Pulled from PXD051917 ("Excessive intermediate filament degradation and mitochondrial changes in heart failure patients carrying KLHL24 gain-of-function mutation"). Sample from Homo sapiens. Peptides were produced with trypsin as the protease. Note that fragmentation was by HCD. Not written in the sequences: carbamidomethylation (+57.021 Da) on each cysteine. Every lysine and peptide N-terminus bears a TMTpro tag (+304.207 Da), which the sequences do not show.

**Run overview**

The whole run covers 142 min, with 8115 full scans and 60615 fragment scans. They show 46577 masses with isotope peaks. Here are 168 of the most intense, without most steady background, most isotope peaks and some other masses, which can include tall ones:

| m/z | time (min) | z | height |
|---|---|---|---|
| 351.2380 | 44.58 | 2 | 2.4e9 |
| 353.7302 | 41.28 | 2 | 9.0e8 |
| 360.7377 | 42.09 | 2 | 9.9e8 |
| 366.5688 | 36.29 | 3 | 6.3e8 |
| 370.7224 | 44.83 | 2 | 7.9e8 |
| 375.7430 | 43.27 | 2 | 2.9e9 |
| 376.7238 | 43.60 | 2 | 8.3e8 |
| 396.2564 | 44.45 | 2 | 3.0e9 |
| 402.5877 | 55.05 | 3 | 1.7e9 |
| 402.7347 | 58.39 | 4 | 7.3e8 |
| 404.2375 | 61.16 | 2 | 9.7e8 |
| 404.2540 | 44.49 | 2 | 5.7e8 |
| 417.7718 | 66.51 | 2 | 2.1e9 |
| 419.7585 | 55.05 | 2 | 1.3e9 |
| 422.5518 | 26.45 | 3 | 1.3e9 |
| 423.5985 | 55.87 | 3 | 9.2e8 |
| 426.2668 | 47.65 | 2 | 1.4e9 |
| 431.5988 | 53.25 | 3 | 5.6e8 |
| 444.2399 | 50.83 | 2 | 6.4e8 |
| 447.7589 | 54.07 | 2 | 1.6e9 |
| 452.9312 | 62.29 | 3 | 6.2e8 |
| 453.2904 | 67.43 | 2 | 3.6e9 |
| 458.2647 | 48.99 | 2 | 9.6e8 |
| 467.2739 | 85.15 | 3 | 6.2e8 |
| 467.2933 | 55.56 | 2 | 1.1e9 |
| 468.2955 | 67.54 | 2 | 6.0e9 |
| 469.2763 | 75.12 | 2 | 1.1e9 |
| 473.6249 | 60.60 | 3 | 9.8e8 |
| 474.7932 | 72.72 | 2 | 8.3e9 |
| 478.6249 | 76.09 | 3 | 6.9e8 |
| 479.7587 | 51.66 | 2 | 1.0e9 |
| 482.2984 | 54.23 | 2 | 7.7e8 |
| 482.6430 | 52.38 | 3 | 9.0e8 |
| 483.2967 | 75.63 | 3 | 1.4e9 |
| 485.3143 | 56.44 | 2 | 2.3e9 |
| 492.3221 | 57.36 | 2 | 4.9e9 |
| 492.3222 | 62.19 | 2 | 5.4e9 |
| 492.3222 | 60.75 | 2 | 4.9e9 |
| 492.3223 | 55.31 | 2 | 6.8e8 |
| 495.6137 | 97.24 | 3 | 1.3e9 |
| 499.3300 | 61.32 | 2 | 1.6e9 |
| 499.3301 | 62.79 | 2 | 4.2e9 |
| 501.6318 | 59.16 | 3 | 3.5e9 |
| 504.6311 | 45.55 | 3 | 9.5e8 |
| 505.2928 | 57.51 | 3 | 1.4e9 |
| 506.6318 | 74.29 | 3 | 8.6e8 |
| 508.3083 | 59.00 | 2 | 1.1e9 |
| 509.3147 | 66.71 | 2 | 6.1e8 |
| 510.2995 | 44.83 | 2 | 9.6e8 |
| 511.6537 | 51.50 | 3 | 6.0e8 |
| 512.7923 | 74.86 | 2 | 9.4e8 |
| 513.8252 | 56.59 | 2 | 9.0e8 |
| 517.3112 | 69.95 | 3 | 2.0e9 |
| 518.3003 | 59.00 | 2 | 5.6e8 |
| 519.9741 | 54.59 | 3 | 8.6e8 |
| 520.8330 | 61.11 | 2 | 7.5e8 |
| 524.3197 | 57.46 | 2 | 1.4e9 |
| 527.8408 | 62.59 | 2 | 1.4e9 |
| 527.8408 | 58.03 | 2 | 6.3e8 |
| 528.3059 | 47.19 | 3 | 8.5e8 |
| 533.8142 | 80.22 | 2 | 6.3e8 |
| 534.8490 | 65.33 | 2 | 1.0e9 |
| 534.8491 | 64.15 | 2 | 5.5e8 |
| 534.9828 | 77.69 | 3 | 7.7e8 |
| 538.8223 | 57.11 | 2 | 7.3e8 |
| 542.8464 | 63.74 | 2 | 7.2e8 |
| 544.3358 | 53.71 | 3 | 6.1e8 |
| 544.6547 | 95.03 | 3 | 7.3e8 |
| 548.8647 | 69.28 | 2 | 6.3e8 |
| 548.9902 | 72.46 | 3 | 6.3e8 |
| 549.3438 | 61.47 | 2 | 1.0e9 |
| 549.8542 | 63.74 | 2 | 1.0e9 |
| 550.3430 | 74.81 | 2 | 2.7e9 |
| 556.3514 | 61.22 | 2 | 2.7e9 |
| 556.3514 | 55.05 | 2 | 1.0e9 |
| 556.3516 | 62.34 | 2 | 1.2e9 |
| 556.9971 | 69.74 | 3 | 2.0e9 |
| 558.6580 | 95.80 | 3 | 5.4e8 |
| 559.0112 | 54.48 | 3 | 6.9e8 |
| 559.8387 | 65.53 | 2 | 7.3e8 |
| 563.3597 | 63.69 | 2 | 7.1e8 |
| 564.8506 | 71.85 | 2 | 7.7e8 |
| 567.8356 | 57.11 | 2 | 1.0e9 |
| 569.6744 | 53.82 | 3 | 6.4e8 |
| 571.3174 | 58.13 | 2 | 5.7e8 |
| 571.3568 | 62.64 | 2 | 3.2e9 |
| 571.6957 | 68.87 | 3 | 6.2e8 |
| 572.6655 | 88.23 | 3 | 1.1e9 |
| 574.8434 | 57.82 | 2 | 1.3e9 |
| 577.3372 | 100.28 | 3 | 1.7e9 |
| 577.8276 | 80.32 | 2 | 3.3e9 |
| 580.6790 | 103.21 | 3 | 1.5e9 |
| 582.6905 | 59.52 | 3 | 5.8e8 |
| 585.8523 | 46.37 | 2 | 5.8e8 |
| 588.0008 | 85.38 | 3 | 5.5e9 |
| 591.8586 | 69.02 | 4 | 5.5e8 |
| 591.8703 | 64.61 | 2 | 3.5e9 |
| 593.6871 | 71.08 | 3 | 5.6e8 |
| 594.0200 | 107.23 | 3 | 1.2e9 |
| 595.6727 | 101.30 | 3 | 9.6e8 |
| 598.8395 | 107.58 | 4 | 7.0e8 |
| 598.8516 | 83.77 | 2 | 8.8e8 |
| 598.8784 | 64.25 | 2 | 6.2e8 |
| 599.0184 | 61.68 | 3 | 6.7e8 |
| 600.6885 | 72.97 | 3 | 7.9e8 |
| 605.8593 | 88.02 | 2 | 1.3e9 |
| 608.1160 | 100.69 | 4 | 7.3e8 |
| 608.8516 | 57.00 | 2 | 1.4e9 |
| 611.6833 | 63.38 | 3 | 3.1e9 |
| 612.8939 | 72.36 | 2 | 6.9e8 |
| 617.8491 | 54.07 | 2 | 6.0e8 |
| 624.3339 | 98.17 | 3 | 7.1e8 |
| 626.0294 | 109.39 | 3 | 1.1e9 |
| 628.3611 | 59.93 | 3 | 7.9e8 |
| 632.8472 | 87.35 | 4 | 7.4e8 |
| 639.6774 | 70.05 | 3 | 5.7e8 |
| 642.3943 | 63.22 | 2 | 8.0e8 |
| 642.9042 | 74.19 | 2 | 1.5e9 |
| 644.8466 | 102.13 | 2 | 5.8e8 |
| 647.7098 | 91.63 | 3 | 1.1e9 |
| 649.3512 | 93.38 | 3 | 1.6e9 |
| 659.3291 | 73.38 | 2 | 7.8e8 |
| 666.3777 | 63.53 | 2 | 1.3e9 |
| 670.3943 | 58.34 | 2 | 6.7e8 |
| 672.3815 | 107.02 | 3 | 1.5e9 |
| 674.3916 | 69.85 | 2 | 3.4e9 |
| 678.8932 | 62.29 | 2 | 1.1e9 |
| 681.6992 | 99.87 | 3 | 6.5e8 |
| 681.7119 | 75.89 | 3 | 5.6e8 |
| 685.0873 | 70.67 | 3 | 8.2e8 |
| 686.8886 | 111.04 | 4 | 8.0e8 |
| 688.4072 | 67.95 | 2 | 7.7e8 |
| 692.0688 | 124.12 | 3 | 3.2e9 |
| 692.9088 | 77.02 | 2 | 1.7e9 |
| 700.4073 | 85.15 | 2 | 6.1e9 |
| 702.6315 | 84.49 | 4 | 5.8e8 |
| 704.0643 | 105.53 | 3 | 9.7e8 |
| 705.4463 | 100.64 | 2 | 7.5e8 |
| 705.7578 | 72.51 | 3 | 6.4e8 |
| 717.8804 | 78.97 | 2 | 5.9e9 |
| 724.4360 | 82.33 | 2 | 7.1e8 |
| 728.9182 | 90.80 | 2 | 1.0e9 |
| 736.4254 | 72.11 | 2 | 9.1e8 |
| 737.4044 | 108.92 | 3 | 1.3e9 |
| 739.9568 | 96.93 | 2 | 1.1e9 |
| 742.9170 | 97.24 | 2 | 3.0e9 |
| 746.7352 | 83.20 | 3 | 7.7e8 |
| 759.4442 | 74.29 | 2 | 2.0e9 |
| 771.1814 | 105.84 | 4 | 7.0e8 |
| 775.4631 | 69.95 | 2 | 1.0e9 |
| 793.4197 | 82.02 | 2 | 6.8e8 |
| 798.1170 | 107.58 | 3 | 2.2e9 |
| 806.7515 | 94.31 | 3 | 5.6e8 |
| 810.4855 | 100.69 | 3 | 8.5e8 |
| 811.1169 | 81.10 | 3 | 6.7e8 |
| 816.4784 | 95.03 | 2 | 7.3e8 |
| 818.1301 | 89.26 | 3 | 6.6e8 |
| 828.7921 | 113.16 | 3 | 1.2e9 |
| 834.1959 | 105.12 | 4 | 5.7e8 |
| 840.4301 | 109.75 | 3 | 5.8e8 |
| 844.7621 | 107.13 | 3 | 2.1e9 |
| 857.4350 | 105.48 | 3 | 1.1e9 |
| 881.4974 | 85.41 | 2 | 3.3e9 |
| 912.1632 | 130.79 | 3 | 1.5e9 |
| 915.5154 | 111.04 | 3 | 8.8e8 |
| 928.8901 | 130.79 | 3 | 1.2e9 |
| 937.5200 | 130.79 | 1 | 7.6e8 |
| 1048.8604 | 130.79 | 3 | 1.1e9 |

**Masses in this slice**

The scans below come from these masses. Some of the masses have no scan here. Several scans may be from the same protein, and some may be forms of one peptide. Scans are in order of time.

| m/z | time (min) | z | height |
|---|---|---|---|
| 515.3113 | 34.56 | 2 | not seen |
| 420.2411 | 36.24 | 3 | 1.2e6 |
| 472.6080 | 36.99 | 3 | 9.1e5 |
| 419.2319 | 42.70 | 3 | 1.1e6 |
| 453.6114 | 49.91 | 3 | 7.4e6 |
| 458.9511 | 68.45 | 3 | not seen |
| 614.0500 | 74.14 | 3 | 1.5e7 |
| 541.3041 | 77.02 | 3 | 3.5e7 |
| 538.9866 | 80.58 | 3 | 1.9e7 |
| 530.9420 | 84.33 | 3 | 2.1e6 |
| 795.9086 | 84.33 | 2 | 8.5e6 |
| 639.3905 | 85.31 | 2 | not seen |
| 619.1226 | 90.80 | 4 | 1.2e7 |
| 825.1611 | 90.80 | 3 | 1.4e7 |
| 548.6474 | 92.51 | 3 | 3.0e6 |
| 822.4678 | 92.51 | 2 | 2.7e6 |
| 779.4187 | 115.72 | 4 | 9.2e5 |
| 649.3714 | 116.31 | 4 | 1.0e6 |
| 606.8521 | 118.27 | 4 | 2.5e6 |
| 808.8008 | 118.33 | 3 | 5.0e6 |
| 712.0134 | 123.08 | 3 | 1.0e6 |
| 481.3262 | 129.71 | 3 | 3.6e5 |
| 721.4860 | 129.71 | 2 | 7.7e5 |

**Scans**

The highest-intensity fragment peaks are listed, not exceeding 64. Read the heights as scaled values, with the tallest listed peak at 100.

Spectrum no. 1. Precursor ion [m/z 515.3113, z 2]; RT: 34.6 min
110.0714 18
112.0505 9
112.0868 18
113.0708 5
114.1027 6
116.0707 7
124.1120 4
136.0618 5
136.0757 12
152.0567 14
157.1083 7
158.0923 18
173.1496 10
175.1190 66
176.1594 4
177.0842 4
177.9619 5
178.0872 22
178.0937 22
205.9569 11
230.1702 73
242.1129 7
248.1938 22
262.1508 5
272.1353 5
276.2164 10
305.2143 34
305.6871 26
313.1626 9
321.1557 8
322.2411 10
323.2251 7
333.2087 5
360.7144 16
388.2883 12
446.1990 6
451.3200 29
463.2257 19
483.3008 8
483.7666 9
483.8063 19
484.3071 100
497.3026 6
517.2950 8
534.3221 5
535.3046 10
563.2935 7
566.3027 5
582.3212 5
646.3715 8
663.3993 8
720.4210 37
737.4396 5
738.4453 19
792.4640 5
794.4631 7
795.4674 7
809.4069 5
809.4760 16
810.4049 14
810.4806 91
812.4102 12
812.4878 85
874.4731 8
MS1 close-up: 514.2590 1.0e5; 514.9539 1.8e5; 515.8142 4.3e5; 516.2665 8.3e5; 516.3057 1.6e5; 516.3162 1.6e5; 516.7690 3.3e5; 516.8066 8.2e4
Peptide: unknown

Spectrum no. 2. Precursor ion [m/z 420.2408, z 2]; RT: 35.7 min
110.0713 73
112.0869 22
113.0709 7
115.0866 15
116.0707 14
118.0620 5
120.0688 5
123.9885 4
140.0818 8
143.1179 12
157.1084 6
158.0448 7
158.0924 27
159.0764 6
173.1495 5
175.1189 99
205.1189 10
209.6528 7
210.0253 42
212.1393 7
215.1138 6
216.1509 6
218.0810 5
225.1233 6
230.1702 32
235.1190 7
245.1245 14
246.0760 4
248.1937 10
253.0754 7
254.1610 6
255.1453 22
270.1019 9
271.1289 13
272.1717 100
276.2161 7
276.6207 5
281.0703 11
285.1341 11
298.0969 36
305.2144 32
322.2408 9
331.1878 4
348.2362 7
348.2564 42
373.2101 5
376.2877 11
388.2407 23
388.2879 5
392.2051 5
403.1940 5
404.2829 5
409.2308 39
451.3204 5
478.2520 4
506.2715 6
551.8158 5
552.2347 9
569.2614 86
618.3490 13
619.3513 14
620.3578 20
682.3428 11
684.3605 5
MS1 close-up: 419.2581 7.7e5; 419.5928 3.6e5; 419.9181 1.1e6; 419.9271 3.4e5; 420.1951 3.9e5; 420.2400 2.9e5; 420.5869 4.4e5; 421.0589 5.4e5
Peptide: unknown

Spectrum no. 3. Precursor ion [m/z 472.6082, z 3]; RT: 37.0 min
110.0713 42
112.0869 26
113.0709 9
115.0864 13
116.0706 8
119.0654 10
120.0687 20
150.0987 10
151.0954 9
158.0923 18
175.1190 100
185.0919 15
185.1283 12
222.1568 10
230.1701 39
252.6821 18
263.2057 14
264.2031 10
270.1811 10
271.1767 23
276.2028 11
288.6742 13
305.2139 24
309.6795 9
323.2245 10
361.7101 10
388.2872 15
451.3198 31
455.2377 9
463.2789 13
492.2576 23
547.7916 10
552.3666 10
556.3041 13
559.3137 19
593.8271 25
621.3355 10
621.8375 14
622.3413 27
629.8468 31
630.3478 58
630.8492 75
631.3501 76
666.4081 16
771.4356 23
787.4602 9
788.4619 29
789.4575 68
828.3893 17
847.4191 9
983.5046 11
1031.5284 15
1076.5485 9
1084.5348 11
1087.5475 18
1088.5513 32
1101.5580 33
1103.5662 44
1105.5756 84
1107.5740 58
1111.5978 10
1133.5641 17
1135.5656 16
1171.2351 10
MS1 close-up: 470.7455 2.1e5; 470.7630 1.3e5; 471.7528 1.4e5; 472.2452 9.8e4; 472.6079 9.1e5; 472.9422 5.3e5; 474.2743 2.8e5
Peptide: RDSSGGTK, 70%; else none of these, 30%
Protein: 5'-AMP-activated protein kinase subunit beta-1 (PRKAB1, Q9Y478), if the peptide is right
Explained peaks: 451.3198 y1, 112.0869 Imm-R-NH3, 305.2139 cleaved tag, 559.3137 b2-NH3, 666.4081 y4, 288.6742 b2(2+), 552.3666 y2, 847.4191 b6-NH3

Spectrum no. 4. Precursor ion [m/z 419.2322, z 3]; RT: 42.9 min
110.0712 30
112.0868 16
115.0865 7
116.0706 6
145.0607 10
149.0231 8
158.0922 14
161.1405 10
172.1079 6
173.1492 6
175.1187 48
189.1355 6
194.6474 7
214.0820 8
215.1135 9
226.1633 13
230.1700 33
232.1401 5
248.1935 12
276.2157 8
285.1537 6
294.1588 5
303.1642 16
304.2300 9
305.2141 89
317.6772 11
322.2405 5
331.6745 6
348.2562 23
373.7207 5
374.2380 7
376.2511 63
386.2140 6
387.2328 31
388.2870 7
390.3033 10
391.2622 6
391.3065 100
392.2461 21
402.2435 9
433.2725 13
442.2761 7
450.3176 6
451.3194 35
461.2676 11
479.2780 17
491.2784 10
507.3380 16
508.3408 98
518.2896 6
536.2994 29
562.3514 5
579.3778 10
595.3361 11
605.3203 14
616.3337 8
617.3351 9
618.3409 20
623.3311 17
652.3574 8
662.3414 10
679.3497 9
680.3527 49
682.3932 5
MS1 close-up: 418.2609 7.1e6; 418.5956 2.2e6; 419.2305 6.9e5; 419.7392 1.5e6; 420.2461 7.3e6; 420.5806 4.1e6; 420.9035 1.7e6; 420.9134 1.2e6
Peptide: none found

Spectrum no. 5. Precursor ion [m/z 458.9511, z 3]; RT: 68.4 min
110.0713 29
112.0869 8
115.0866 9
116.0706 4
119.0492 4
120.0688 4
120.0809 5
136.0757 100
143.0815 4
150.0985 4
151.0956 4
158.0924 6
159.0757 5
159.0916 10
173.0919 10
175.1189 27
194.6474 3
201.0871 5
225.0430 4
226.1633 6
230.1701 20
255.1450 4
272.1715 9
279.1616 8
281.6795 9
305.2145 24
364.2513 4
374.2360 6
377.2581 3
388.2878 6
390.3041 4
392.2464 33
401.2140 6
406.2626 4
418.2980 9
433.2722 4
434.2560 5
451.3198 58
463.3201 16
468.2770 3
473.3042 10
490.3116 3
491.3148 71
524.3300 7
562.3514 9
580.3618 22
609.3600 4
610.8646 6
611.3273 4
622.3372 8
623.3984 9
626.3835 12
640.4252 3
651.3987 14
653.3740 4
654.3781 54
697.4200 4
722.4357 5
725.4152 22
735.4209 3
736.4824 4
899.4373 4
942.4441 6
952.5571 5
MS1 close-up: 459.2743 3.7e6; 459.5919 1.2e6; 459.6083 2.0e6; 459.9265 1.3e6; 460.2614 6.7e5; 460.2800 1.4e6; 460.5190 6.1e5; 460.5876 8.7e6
Peptide: TSEIVLRPR, 90%
Protein: DNA damage-binding protein 2 (DDB2, Q92466)
Explained peaks: 175.1189 y1, 305.2145 cleaved tag, 623.3984 y5-NH3, 272.1715 y2, 112.0869 Imm-R-NH3, 622.3372 b3, 524.3300 y4-NH3, 158.0924 y1-NH3, 952.5571 y8-NH3, 736.4824 y6-NH3, 406.2626 b1, 255.1450 y2-NH3, 640.4252 y5, 735.4209 b4, 377.2581 y6(2+)
Looks chimeric with: SVYAAEK (3+), giving 451.3198 y1, 491.3148 b2, 580.3618 y2, 651.3987 y3, 654.3781 b3, 722.4357 y4, 725.4152 b4

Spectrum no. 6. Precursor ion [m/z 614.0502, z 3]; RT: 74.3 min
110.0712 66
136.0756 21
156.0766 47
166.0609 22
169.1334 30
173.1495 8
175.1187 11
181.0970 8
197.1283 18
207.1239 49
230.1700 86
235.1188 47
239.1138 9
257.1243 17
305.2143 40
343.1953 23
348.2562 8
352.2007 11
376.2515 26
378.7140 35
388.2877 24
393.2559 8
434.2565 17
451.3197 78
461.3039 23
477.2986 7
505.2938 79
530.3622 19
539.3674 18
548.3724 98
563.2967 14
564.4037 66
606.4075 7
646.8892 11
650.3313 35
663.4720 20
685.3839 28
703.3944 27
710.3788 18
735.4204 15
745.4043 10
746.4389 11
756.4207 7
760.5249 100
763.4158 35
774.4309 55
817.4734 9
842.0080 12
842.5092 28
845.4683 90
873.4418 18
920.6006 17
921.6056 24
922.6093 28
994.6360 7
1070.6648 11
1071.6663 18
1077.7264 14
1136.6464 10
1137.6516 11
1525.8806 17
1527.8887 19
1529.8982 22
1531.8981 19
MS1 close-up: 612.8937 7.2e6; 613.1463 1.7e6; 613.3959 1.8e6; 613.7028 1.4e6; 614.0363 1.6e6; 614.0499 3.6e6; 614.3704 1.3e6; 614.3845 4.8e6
Peptide: EESLPKPK, 99%
Protein: MICOS complex subunit MIC27 (APOOL, Q6UXV4)
Explained peaks: 548.3724 y2, 451.3197 y1, 305.2143 cleaved tag, 763.4158 b4, 650.3313 b3, 530.3622 y2-H2O, 539.3674 y4(2+), 434.2565 b1, 735.4204 a4, 1077.7264 y4, 563.2967 b2, 646.8892 b6(2+), 745.4043 b4-H2O
Looks chimeric with: AEPTAAPHPVLK (3+), giving 505.2938 b2, 564.4037 y2, 663.4720 y3, 703.3944 b4, 760.5249 y4, 774.4309 b5, 845.4683 b6, 994.6360 y6

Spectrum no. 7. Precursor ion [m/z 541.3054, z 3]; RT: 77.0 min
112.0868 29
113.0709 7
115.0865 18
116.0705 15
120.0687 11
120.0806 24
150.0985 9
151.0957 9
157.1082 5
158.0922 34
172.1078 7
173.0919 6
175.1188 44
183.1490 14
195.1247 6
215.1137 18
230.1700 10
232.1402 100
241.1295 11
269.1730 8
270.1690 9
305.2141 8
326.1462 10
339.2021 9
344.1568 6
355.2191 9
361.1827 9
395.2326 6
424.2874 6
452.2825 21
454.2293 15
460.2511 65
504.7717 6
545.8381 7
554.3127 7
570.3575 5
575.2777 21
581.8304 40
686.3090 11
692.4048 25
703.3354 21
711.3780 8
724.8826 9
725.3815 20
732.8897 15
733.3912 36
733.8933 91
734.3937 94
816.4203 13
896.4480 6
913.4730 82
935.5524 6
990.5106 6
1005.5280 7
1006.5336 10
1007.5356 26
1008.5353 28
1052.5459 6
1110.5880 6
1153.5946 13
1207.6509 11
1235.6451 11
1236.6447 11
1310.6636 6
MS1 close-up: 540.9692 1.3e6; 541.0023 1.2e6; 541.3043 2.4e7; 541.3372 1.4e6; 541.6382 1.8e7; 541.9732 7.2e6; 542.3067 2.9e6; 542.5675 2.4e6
Peptide: FTRPLQDVEGR, 99%
Protein: Obscurin-like protein 1 (OBSL1, O75147)
Explained peaks: 232.1402 y2, 913.4730 y8, 460.2511 y4, 175.1188 y1, 581.8304 b7(2+), 158.0922 y1-NH3, 112.0868 Imm-R-NH3, 692.4048 b3-NH3, 120.0806 Imm-F, 575.2777 y5, 452.2825 b1, 703.3354 y6, 215.1137 y2-NH3, 454.2293 int(PLQD), 1153.5946 y10-NH3, 816.4203 y7, 686.3090 y6-NH3, 339.2021 int(PLQ), 355.2191 b3(2+), 361.1827 y3, 305.2141 cleaved tag, 896.4480 y8-NH3, 424.2874 a1, 344.1568 y3-NH3, 1052.5459 y9-NH3, 395.2326 b4-NH3(2+), 157.1082 y1-H2O

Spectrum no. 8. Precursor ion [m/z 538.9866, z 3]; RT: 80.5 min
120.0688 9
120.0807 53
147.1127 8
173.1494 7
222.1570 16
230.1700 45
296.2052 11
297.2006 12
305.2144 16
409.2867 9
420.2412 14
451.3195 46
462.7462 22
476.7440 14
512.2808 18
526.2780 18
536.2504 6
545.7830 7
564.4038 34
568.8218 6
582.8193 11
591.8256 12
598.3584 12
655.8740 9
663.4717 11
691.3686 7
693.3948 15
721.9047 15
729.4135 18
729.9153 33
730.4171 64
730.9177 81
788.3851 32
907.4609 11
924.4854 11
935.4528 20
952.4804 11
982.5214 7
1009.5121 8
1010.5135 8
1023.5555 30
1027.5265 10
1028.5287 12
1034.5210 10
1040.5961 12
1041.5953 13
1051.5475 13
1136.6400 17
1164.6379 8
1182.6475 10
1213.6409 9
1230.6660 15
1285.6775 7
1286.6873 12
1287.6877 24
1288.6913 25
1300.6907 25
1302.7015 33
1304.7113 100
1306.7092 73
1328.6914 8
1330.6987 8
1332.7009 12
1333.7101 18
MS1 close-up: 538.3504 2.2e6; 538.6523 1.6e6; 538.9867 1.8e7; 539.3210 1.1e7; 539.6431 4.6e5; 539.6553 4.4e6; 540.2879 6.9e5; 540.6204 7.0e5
Peptide: DRDGGFVLK, 99%
Protein: Obscurin-like protein 1 (OBSL1, O75147)
Explained peaks: 120.0807 Imm-F, 451.3195 y1, 564.4038 y2, 788.3851 b5-NH3, 1023.5555 a7, 935.4528 b6-NH3, 526.2780 b7(2+), 1136.6400 a8, 305.2144 cleaved tag, 476.7440 b6(2+), 420.2412 b1, 1051.5475 b7, 598.3584 y8(2+), 582.8193 b8(2+), 924.4854 a6, 952.4804 b6, 663.4717 y3, 1034.5210 b7-NH3, 1164.6379 b8, 691.3686 b3

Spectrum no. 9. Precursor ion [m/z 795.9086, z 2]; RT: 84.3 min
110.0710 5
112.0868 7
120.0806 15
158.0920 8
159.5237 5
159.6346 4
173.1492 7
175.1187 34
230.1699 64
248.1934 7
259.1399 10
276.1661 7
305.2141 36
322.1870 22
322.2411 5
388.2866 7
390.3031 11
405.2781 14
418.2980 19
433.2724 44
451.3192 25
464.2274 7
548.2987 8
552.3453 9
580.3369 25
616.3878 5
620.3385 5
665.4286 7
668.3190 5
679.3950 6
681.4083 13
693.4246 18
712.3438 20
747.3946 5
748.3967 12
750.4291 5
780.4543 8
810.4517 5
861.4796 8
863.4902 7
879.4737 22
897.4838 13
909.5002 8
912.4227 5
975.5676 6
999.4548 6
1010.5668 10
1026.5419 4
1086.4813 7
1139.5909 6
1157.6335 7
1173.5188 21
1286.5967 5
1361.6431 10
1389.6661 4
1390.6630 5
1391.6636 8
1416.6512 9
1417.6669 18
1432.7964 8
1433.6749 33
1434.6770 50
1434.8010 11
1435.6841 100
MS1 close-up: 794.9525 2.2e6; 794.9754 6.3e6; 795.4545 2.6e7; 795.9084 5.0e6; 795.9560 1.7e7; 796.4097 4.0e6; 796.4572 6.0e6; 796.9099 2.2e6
Peptide: LSSSAEFTGMTR, 99%
Protein: Leucine--tRNA ligase, mitochondrial (LARS2, Q15031)
Explained peaks: 305.2141 cleaved tag, 175.1187 y1, 879.4737 b6, 1173.5188 y11, 712.3438 y6, 418.2980 b1, 120.0806 Imm-F, 390.3031 a1, 259.1399 y2-NH3, 158.0920 y1-NH3, 112.0868 Imm-R-NH3, 464.2274 y4, 1086.4813 y10, 276.1661 y2, 679.3950 b4, 999.4548 y9, 750.4291 b5, 912.4227 y8, 1026.5419 b7
Looks chimeric with: QFLSETEK (2+), giving 451.3192 y1, 580.3369 b2, 681.4083 y3, 693.4246 b3, 780.4543 b4, 810.4517 y4, 897.4838 y5, 909.5002 b5, 1010.5668 y6, 1139.5909 b7, 1157.6335 y7

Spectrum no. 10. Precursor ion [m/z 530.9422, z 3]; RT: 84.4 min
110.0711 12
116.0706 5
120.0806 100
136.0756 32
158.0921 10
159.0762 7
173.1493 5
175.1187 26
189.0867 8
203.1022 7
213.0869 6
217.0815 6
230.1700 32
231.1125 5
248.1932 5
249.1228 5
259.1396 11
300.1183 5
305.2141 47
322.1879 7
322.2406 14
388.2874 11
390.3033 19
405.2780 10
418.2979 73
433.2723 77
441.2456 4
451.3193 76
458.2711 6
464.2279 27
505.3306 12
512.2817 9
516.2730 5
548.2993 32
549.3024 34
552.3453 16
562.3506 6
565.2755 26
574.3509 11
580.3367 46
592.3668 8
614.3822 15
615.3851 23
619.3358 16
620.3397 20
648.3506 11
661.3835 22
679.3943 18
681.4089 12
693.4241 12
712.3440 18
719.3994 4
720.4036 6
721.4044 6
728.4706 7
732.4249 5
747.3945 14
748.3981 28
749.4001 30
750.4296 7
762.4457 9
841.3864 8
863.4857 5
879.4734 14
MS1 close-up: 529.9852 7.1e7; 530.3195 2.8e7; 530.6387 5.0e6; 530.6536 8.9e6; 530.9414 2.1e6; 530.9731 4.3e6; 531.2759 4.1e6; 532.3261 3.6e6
Same neutral mass as scan 9, at another charge and at about the same time. Recurring here: that scan's b1, b4, b5, b6, y1, y4 and y6.
Peptide: LSSSAEFTGMTR, 99%
Protein: Leucine--tRNA ligase, mitochondrial (LARS2, Q15031)
Explained peaks: 120.0806 Imm-F, 418.2979 b1, 305.2141 cleaved tag, 464.2279 y4, 175.1187 y1, 565.2755 y5, 661.3835 b4-H2O, 390.3033 a1, 679.3943 b4, 712.3440 y6, 879.4734 b6, 505.3306 b2, 574.3509 b3-H2O, 259.1396 y2-NH3, 158.0921 y1-NH3, 592.3668 b3, 841.3864 y7, 750.4296 b5, 732.4249 b5-H2O

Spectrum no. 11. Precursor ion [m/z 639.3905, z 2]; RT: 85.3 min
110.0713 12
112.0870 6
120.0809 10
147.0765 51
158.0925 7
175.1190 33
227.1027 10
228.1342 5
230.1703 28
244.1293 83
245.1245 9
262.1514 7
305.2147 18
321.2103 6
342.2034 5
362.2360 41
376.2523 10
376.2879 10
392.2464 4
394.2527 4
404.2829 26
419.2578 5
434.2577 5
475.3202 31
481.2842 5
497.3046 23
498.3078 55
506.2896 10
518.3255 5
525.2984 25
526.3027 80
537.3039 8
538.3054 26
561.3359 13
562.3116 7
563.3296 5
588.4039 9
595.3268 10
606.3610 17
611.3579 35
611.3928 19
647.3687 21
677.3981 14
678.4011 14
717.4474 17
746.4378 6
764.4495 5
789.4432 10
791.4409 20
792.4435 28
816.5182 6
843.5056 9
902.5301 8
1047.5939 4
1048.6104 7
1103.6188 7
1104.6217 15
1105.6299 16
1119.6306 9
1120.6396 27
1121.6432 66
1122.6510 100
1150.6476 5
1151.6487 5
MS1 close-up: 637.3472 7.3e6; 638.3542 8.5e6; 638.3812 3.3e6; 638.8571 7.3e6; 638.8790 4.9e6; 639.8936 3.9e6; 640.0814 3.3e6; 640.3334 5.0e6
Peptide: AVLEVTVSR, 90%
Protein: Obscurin-like protein 1 (OBSL1, O75147)
Explained peaks: 175.1190 y1, 475.3202 b2, 305.2147 cleaved tag, 717.4474 b4, 561.3359 y5, 376.2523 b1, 588.4039 b3, 245.1245 y2-NH3, 902.5301 y8, 158.0925 y1-NH3, 262.1514 y2, 112.0870 Imm-R-NH3, 816.5182 b5

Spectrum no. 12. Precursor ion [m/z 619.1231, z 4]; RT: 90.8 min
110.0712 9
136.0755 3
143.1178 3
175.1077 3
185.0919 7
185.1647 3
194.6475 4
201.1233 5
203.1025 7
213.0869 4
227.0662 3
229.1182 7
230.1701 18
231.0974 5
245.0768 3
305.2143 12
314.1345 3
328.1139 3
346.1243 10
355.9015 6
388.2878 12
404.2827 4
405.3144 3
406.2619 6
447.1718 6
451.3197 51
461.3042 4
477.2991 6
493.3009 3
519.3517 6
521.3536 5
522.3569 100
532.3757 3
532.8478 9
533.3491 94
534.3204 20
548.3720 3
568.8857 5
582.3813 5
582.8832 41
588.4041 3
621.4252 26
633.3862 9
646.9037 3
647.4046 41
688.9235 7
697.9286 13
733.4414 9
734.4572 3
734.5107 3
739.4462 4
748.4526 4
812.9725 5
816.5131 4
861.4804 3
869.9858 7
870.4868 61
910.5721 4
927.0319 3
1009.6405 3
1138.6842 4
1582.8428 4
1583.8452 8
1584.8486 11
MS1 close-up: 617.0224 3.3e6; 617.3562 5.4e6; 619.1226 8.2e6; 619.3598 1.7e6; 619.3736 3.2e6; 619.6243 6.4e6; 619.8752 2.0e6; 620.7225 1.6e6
Peptide: TAGVKVETTEDLVAK, 99%
Protein: Electron transfer flavoprotein subunit beta (ETFB, P38117)
Explained peaks: 522.3569 y2, 533.3491 b5(2+), 870.4868 b11(2+), 451.3197 y1, 647.4046 b7(2+), 582.8832 b6(2+), 621.4252 y3, 534.3204 b3, 697.9286 b8(2+), 305.2143 cleaved tag, 346.1243 int(TED), 633.3862 b4, 203.1025 int(TT), 185.0919 int(TT-H2O), 229.1182 int(VE), 688.9235 b8-H2O(2+), 406.2619 b1, 477.2991 b2, 447.1718 int(TTED), 201.1233 int(VE-CO), 231.0974 int(ET), 812.9725 b10(2+), 739.4462 b9-H2O(2+), 213.0869 int(ET-H2O), 748.4526 b9(2+), 927.0319 b12(2+), 861.4804 b11-H2O(2+), 175.1077 int(TT-CO), 245.0768 int(ED), 532.3757 int(VK), 734.5107 y4, 328.1139 int(TED-H2O), 227.0662 int(ED-H2O)

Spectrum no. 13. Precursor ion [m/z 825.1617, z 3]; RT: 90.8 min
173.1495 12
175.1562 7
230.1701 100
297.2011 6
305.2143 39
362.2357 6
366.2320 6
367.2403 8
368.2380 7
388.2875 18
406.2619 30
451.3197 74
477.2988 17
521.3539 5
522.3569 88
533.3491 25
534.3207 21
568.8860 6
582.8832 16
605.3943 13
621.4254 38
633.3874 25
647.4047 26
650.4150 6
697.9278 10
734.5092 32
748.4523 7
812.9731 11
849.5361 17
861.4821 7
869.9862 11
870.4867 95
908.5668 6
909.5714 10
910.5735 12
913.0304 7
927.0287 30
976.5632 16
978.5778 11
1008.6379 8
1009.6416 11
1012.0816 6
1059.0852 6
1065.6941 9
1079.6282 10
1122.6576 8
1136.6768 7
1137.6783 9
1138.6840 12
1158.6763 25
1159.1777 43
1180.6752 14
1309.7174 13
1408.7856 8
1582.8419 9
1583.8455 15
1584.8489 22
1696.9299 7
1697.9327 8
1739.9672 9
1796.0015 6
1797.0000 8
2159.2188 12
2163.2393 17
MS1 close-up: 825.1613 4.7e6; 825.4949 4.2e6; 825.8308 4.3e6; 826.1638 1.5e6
The same neutral mass as scan 12, at another charge and at about the same time. Shared peaks include scan 12's b9(2+), b10(2+), b11(2+), b12(2+), y1, y2, y3 and y4.
Peptide: TAGVKVETTEDLVAK, 99%
Protein: Electron transfer flavoprotein subunit beta (ETFB, P38117)
Explained peaks: 870.4867 b11(2+), 522.3569 y2, 451.3197 y1, 305.2143 cleaved tag, 621.4254 y3, 734.5092 y4, 406.2619 b1, 927.0287 b12(2+), 647.4047 b7(2+), 633.3874 b4, 533.3491 b5(2+), 534.3207 b3, 849.5361 y5, 477.2988 b2, 582.8832 b6(2+), 976.5632 b13(2+), 1180.6752 y8, 1309.7174 y9, 605.3943 a4, 812.9731 b10(2+), 978.5778 y6, 1079.6282 y7, 697.9278 b8(2+), 1065.6941 b5, 1739.9672 b11, 1408.7856 y10, 748.4523 b9(2+), 861.4821 b11-H2O(2+), 1012.0816 b14(2+)

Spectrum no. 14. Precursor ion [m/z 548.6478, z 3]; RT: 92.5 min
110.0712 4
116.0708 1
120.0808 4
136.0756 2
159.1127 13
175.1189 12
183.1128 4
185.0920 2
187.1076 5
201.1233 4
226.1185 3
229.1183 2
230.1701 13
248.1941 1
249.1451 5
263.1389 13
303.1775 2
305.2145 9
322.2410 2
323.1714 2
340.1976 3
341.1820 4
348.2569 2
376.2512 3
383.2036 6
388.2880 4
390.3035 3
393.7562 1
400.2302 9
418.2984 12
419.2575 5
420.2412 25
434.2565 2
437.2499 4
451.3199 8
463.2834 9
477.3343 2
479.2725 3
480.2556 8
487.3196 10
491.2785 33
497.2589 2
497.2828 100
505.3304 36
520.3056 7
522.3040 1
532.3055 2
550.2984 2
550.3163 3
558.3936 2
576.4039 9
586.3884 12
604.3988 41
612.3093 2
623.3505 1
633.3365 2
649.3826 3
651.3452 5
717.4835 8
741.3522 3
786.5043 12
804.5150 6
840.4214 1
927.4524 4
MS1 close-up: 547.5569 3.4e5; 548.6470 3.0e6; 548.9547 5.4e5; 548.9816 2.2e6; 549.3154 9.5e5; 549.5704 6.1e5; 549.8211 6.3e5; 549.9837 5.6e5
Peptide: LSVISVEDPPQR, 99%
Protein: Electron transfer flavoprotein subunit beta (ETFB, P38117)
Explained peaks: 497.2828 y4, 604.3988 b3, 505.3304 b2, 159.1127 int(SV-CO), 418.2984 b1, 786.5043 b5-H2O, 586.3884 b3-H2O, 175.1189 y1, 487.3196 b2-H2O, 576.4039 a3, 305.2145 cleaved tag, 400.2302 y3, 480.2556 y4-NH3, 717.4835 b4, 804.5150 b5, 383.2036 y3-NH3, 187.1076 int(SV), 249.1451 y4(2+), 927.4524 y8, 201.1233 int(IS), 183.1128 int(IS-H2O), 479.2725 y4-H2O, 390.3035 a1, 741.3522 y6, 226.1185 int(PQ), 323.1714 int(PPQ), 303.1775 y2, 229.1183 int(VE), 477.3343 a2, 612.3093 y5, 840.4214 y7

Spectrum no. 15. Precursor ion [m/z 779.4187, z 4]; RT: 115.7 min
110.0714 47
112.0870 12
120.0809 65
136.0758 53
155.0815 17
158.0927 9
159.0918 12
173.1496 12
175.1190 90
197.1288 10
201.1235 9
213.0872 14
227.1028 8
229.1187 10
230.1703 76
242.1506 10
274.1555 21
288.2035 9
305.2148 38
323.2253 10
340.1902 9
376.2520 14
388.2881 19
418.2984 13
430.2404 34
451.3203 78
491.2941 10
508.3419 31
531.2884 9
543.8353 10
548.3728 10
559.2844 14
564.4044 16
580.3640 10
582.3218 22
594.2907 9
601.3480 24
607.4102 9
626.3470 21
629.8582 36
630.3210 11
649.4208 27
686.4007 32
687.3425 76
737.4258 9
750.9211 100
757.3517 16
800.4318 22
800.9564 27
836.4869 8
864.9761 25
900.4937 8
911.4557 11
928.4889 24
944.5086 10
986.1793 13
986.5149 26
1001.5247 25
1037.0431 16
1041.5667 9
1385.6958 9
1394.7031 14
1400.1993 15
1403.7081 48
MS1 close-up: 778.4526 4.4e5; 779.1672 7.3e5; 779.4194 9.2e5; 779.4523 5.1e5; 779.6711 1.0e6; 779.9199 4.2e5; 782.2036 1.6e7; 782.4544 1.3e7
Peptide: WYKDGLEVEASDALQLGAEGPTR isolated at M+1, 99%
Protein: Obscurin-like protein 1 (OBSL1, O75147)
Explained peaks: 750.9211 b7(2+), 175.1190 y1, 687.3425 y7, 136.0758 Imm-Y, 305.2148 cleaved tag, 629.8582 b5(2+), 430.2404 y4, 686.4007 b6(2+), 864.9761 b9(2+), 1001.5247 b12(2+), 601.3480 b4(2+), 928.4889 y9, 800.4318 y8, 155.0815 int(GP), 1037.0431 b13(2+), 559.2844 y5, 159.0918 Imm-W, 112.0870 Imm-R-NH3, 630.3210 y6, 911.4557 y9-NH3, 229.1187 int(EV), 543.8353 b3(2+), 242.1506 int(LQ), 491.2941 b1, 1041.5667 y10, 201.1235 int(EV-CO), 158.0927 y1-NH3, 1385.6958 y14, 900.4937 b10(2+)

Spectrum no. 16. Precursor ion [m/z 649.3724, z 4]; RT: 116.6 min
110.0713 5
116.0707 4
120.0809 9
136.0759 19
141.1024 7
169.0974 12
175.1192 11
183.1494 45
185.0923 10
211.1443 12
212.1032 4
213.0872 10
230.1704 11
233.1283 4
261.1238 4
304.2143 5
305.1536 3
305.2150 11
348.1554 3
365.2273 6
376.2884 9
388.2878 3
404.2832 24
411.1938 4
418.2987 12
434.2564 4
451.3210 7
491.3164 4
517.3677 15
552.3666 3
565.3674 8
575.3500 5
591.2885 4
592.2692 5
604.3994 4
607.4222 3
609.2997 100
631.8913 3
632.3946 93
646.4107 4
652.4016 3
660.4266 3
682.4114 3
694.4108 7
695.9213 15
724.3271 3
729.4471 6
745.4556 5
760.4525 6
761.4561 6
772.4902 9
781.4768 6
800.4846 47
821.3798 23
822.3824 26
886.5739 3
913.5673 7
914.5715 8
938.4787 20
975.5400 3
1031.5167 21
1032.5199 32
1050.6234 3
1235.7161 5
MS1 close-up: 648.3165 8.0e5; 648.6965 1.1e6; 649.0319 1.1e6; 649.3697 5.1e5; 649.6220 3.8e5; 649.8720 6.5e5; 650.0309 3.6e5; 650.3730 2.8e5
Peptide: unknown
Part of the spectrum fits: VLDPAIPIPDPYSSR (3+), giving 175.1192 y1, 517.3677 b2, 609.2997 y5, 632.3946 b3, 724.3271 y6, 729.4471 b4, 800.4846 b5, 821.3798 y7, 913.5673 b6, 1031.5167 y9

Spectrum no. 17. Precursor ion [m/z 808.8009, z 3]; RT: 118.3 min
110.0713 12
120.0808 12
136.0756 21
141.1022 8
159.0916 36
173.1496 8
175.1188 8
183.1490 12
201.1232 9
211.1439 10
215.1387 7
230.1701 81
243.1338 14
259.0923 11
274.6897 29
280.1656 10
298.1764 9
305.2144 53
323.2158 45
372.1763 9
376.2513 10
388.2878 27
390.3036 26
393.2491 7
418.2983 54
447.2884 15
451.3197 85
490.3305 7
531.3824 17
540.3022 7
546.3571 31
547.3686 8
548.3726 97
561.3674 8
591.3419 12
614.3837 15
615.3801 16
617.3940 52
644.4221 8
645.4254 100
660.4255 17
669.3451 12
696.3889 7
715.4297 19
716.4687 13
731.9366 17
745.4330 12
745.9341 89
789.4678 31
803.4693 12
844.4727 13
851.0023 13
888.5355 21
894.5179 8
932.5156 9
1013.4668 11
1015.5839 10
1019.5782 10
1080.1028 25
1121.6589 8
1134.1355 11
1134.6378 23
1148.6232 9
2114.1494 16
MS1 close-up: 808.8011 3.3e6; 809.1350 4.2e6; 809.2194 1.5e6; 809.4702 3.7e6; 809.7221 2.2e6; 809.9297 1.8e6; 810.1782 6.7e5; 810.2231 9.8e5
Peptide: ILEEVMEKETYK, 99%
Protein: Endoplasmic reticulum junction formation protein lunapark (LNPK, Q9C0E8)
Explained peaks: 451.3197 y1, 418.2983 b1, 305.2144 cleaved tag, 789.4678 b4, 390.3036 a1, 888.5355 b5, 136.0756 Imm-Y, 715.4297 y3, 531.3824 b2, 660.4255 b3, 614.3837 y2, 844.4727 y4, 1019.5782 b6, 372.1763 int(LEE), 1148.6232 b7

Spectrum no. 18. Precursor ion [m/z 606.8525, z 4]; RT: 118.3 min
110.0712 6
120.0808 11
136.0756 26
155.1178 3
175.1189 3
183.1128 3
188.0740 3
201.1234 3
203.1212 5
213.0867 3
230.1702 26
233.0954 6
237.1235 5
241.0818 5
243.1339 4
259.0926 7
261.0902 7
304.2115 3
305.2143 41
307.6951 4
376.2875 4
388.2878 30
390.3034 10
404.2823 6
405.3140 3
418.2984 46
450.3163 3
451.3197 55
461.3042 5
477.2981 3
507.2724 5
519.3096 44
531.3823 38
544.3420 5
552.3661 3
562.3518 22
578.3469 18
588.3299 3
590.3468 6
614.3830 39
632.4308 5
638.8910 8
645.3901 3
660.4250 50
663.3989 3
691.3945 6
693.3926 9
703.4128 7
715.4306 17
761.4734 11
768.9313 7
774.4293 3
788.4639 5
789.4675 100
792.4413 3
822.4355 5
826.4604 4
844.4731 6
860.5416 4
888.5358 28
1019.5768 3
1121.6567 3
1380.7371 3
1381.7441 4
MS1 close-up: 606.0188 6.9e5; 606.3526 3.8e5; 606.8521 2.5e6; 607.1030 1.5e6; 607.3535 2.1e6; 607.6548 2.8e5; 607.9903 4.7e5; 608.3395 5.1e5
Same neutral mass as scan 17, at another charge and at about the same time. The peaks in common include that scan's b3, b4, b5, b6, y1, y2, y3 and y4.
Peptide: ILEEVMEKETYK, 99%
Protein: Endoplasmic reticulum junction formation protein lunapark (LNPK, Q9C0E8)
Explained peaks: 789.4675 b4, 451.3197 y1, 660.4250 b3, 418.2984 b1, 305.2143 cleaved tag, 614.3830 y2, 531.3823 b2, 888.5358 b5, 136.0756 Imm-Y, 562.3518 int(EK), 715.4306 y3, 761.4734 a4, 390.3034 a1, 693.3926 int(MEK), 638.8910 y5(2+), 703.4128 y6(2+), 259.0926 int(EE), 261.0902 int(ME), 768.9313 y7(2+), 691.3945 int(EKE), 844.4731 y4, 233.0954 int(ME-CO), 632.4308 a3, 241.0818 int(EE-H2O), 822.4355 int(MEKE), 544.3420 int(EK-H2O), 243.1339 int(LE), 826.4604 y4-H2O, 860.5416 a5, 307.6951 y2(2+), 645.3901 int(KET-H2O), 792.4413 int(EKET), 1019.5768 b6, 663.3989 int(KET)

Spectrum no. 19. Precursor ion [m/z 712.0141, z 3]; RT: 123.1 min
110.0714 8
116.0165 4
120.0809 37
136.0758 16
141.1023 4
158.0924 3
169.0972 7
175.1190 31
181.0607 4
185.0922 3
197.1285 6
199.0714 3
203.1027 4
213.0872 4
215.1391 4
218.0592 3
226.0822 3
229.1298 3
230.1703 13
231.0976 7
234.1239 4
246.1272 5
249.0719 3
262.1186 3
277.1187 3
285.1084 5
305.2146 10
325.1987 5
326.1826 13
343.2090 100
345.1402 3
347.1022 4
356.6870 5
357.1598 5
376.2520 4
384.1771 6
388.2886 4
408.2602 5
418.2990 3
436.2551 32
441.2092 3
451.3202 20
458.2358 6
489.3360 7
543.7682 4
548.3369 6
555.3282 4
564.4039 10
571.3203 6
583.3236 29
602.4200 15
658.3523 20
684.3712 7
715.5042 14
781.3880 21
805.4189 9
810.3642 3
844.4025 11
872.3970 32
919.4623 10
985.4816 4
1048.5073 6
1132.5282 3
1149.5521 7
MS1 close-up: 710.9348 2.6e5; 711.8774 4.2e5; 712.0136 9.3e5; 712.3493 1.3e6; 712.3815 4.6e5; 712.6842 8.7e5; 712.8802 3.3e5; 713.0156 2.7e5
Peptide: MFECITENFSIDPAR, 99%
Protein: Bargin (BARGIN, Q6ZT62) (or a close relative)
Explained peaks: 343.2090 y3, 120.0809 Imm-F, 436.2551 b1, 872.3970 b4, 175.1190 y1, 583.3236 b2, 658.3523 y6, 326.1826 y3-NH3, 844.4025 a4, 919.4623 y8, 305.2146 cleaved tag, 805.4189 y7, 1149.5521 y10, 231.0976 int(TE), 684.3712 a3, 169.0972 int(PA), 458.2358 y4, 1048.5073 y9, 197.1285 int(IT-H2O), 571.3203 y5, 408.2602 a1, 325.1987 y3-H2O, 203.1027 int(TE-CO), 985.4816 b5, 141.1023 int(PA-CO), 234.1239 int(NF-CO), 215.1391 int(IT), 555.3282 a2, 213.0872 int(DP), 277.1187 int(FE), 185.0922 int(DP-CO), 345.1402 int(TEN), 262.1186 int(NF), 1132.5282 y10-NH3, 441.2092 y4-NH3, 229.1298 y2-NH3, 158.0924 y1-NH3

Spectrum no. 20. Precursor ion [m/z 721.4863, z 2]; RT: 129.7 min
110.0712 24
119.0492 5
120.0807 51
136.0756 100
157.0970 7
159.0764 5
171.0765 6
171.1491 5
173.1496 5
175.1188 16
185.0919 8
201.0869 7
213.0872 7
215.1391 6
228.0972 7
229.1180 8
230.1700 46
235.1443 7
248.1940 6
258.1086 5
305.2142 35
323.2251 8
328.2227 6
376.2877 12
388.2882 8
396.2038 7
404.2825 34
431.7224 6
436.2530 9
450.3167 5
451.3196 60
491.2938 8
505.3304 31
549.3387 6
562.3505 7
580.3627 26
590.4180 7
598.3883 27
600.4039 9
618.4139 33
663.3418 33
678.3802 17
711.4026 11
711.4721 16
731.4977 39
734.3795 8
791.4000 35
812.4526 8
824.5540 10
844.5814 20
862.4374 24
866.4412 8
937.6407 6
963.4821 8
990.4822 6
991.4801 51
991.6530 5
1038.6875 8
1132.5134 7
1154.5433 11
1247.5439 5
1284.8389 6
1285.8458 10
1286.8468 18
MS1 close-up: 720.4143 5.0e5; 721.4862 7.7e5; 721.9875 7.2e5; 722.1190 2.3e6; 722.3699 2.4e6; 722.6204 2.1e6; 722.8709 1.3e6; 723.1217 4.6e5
Peptide: VTLLLFK, 80%; else VTLIIFK, 15%
Protein: EKC/KEOPS complex subunit TPRKB (TPRKB, Q9Y3C4) (or a close relative)
Explained peaks (top candidate): 451.3196 y1, 120.0807 Imm-F, 731.4977 b4, 305.2142 cleaved tag, 404.2825 b1, 618.4139 b3, 505.3304 b2, 598.3883 y2, 844.5814 b5, 711.4721 y3, 376.2877 a1, 824.5540 y4, 600.4039 b3-H2O, 1038.6875 y6, 590.4180 a3, 328.2227 int(TLL), 937.6407 y5, 991.6530 b6

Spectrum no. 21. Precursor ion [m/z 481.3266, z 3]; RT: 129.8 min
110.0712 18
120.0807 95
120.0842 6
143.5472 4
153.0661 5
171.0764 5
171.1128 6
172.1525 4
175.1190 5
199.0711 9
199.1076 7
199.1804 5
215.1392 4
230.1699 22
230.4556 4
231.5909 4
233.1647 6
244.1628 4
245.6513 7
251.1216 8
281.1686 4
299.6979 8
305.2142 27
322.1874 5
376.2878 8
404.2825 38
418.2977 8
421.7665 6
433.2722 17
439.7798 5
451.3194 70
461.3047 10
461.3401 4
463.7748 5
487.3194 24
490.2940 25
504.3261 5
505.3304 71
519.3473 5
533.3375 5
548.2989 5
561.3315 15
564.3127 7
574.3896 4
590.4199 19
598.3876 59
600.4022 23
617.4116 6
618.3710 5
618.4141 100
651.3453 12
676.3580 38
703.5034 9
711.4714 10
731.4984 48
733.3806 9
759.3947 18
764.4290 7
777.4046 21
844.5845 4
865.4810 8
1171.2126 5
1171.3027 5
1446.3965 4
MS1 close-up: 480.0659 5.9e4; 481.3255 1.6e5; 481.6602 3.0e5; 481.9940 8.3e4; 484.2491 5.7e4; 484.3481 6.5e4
Peptide: VTLLLFK, 80%; else VTLIIFK, 15%
Protein: EKC/KEOPS complex subunit TPRKB (TPRKB, Q9Y3C4) (or a close relative)
Explained peaks (top candidate): 618.4141 b3, 120.0807 Imm-F, 505.3304 b2, 451.3194 y1, 598.3876 y2, 731.4984 b4, 404.2825 b1, 305.2142 cleaved tag, 487.3194 b2-H2O, 600.4022 b3-H2O, 590.4199 a3, 711.4714 y3, 703.5034 a4, 376.2878 a1, 299.6979 y2(2+), 844.5845 b5, 215.1392 int(TL)

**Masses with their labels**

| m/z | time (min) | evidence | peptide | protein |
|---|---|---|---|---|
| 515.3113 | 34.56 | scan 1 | unknown | - |
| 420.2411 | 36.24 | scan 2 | unknown | - |
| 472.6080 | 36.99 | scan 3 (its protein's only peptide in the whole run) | RDSSGGTK (uncertain) | PRKAB1, if the peptide is right (rests on one peptide) |
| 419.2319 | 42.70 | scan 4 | unknown | - |
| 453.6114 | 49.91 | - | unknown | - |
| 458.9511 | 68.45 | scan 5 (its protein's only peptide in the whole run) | TSEIVLRPR | DDB2 (rests on one peptide) |
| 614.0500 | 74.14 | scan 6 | EESLPKPK | APOOL |
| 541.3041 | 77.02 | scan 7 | FTRPLQDVEGR | OBSL1 |
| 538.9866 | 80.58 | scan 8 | DRDGGFVLK | OBSL1 |
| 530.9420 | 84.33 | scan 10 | LSSSAEFTGMTR | LARS2 |
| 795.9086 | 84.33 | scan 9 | LSSSAEFTGMTR | LARS2 |
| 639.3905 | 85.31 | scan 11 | AVLEVTVSR | OBSL1 |
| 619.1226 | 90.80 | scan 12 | TAGVKVETTEDLVAK | ETFB |
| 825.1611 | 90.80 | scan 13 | TAGVKVETTEDLVAK | ETFB |
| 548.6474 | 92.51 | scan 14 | LSVISVEDPPQR | ETFB |
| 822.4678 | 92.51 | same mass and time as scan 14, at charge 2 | LSVISVEDPPQR | ETFB |
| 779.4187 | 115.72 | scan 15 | WYKDGLEVEASDALQLGAEGPTR isolated at M+1 | OBSL1 |
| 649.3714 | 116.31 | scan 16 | unknown | - |
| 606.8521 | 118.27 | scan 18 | ILEEVMEKETYK | LNPK |
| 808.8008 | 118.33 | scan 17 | ILEEVMEKETYK | LNPK |
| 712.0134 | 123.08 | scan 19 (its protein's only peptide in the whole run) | MFECITENFSIDPAR | BARGIN (or a close relative) (rests on one peptide) |
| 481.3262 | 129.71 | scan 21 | VTLLLFK (I or L uncertain) | TPRKB (or a close relative) |
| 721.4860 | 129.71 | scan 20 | VTLLLFK (I or L uncertain) | TPRKB (or a close relative) |

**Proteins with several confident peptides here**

- Scans 7, 8, 11 and 15: 4 peptides of Obscurin-like protein 1 (OBSL1, O75147). These scans cover residues 297-305, 343-353, 1114-1136 and 1826-1834 of its 1896 residues.
- Scans 12, 13 and 14: 2 peptides of Electron transfer flavoprotein subunit beta (ETFB, P38117). These scans cover residues 222-248 of its 255 residues.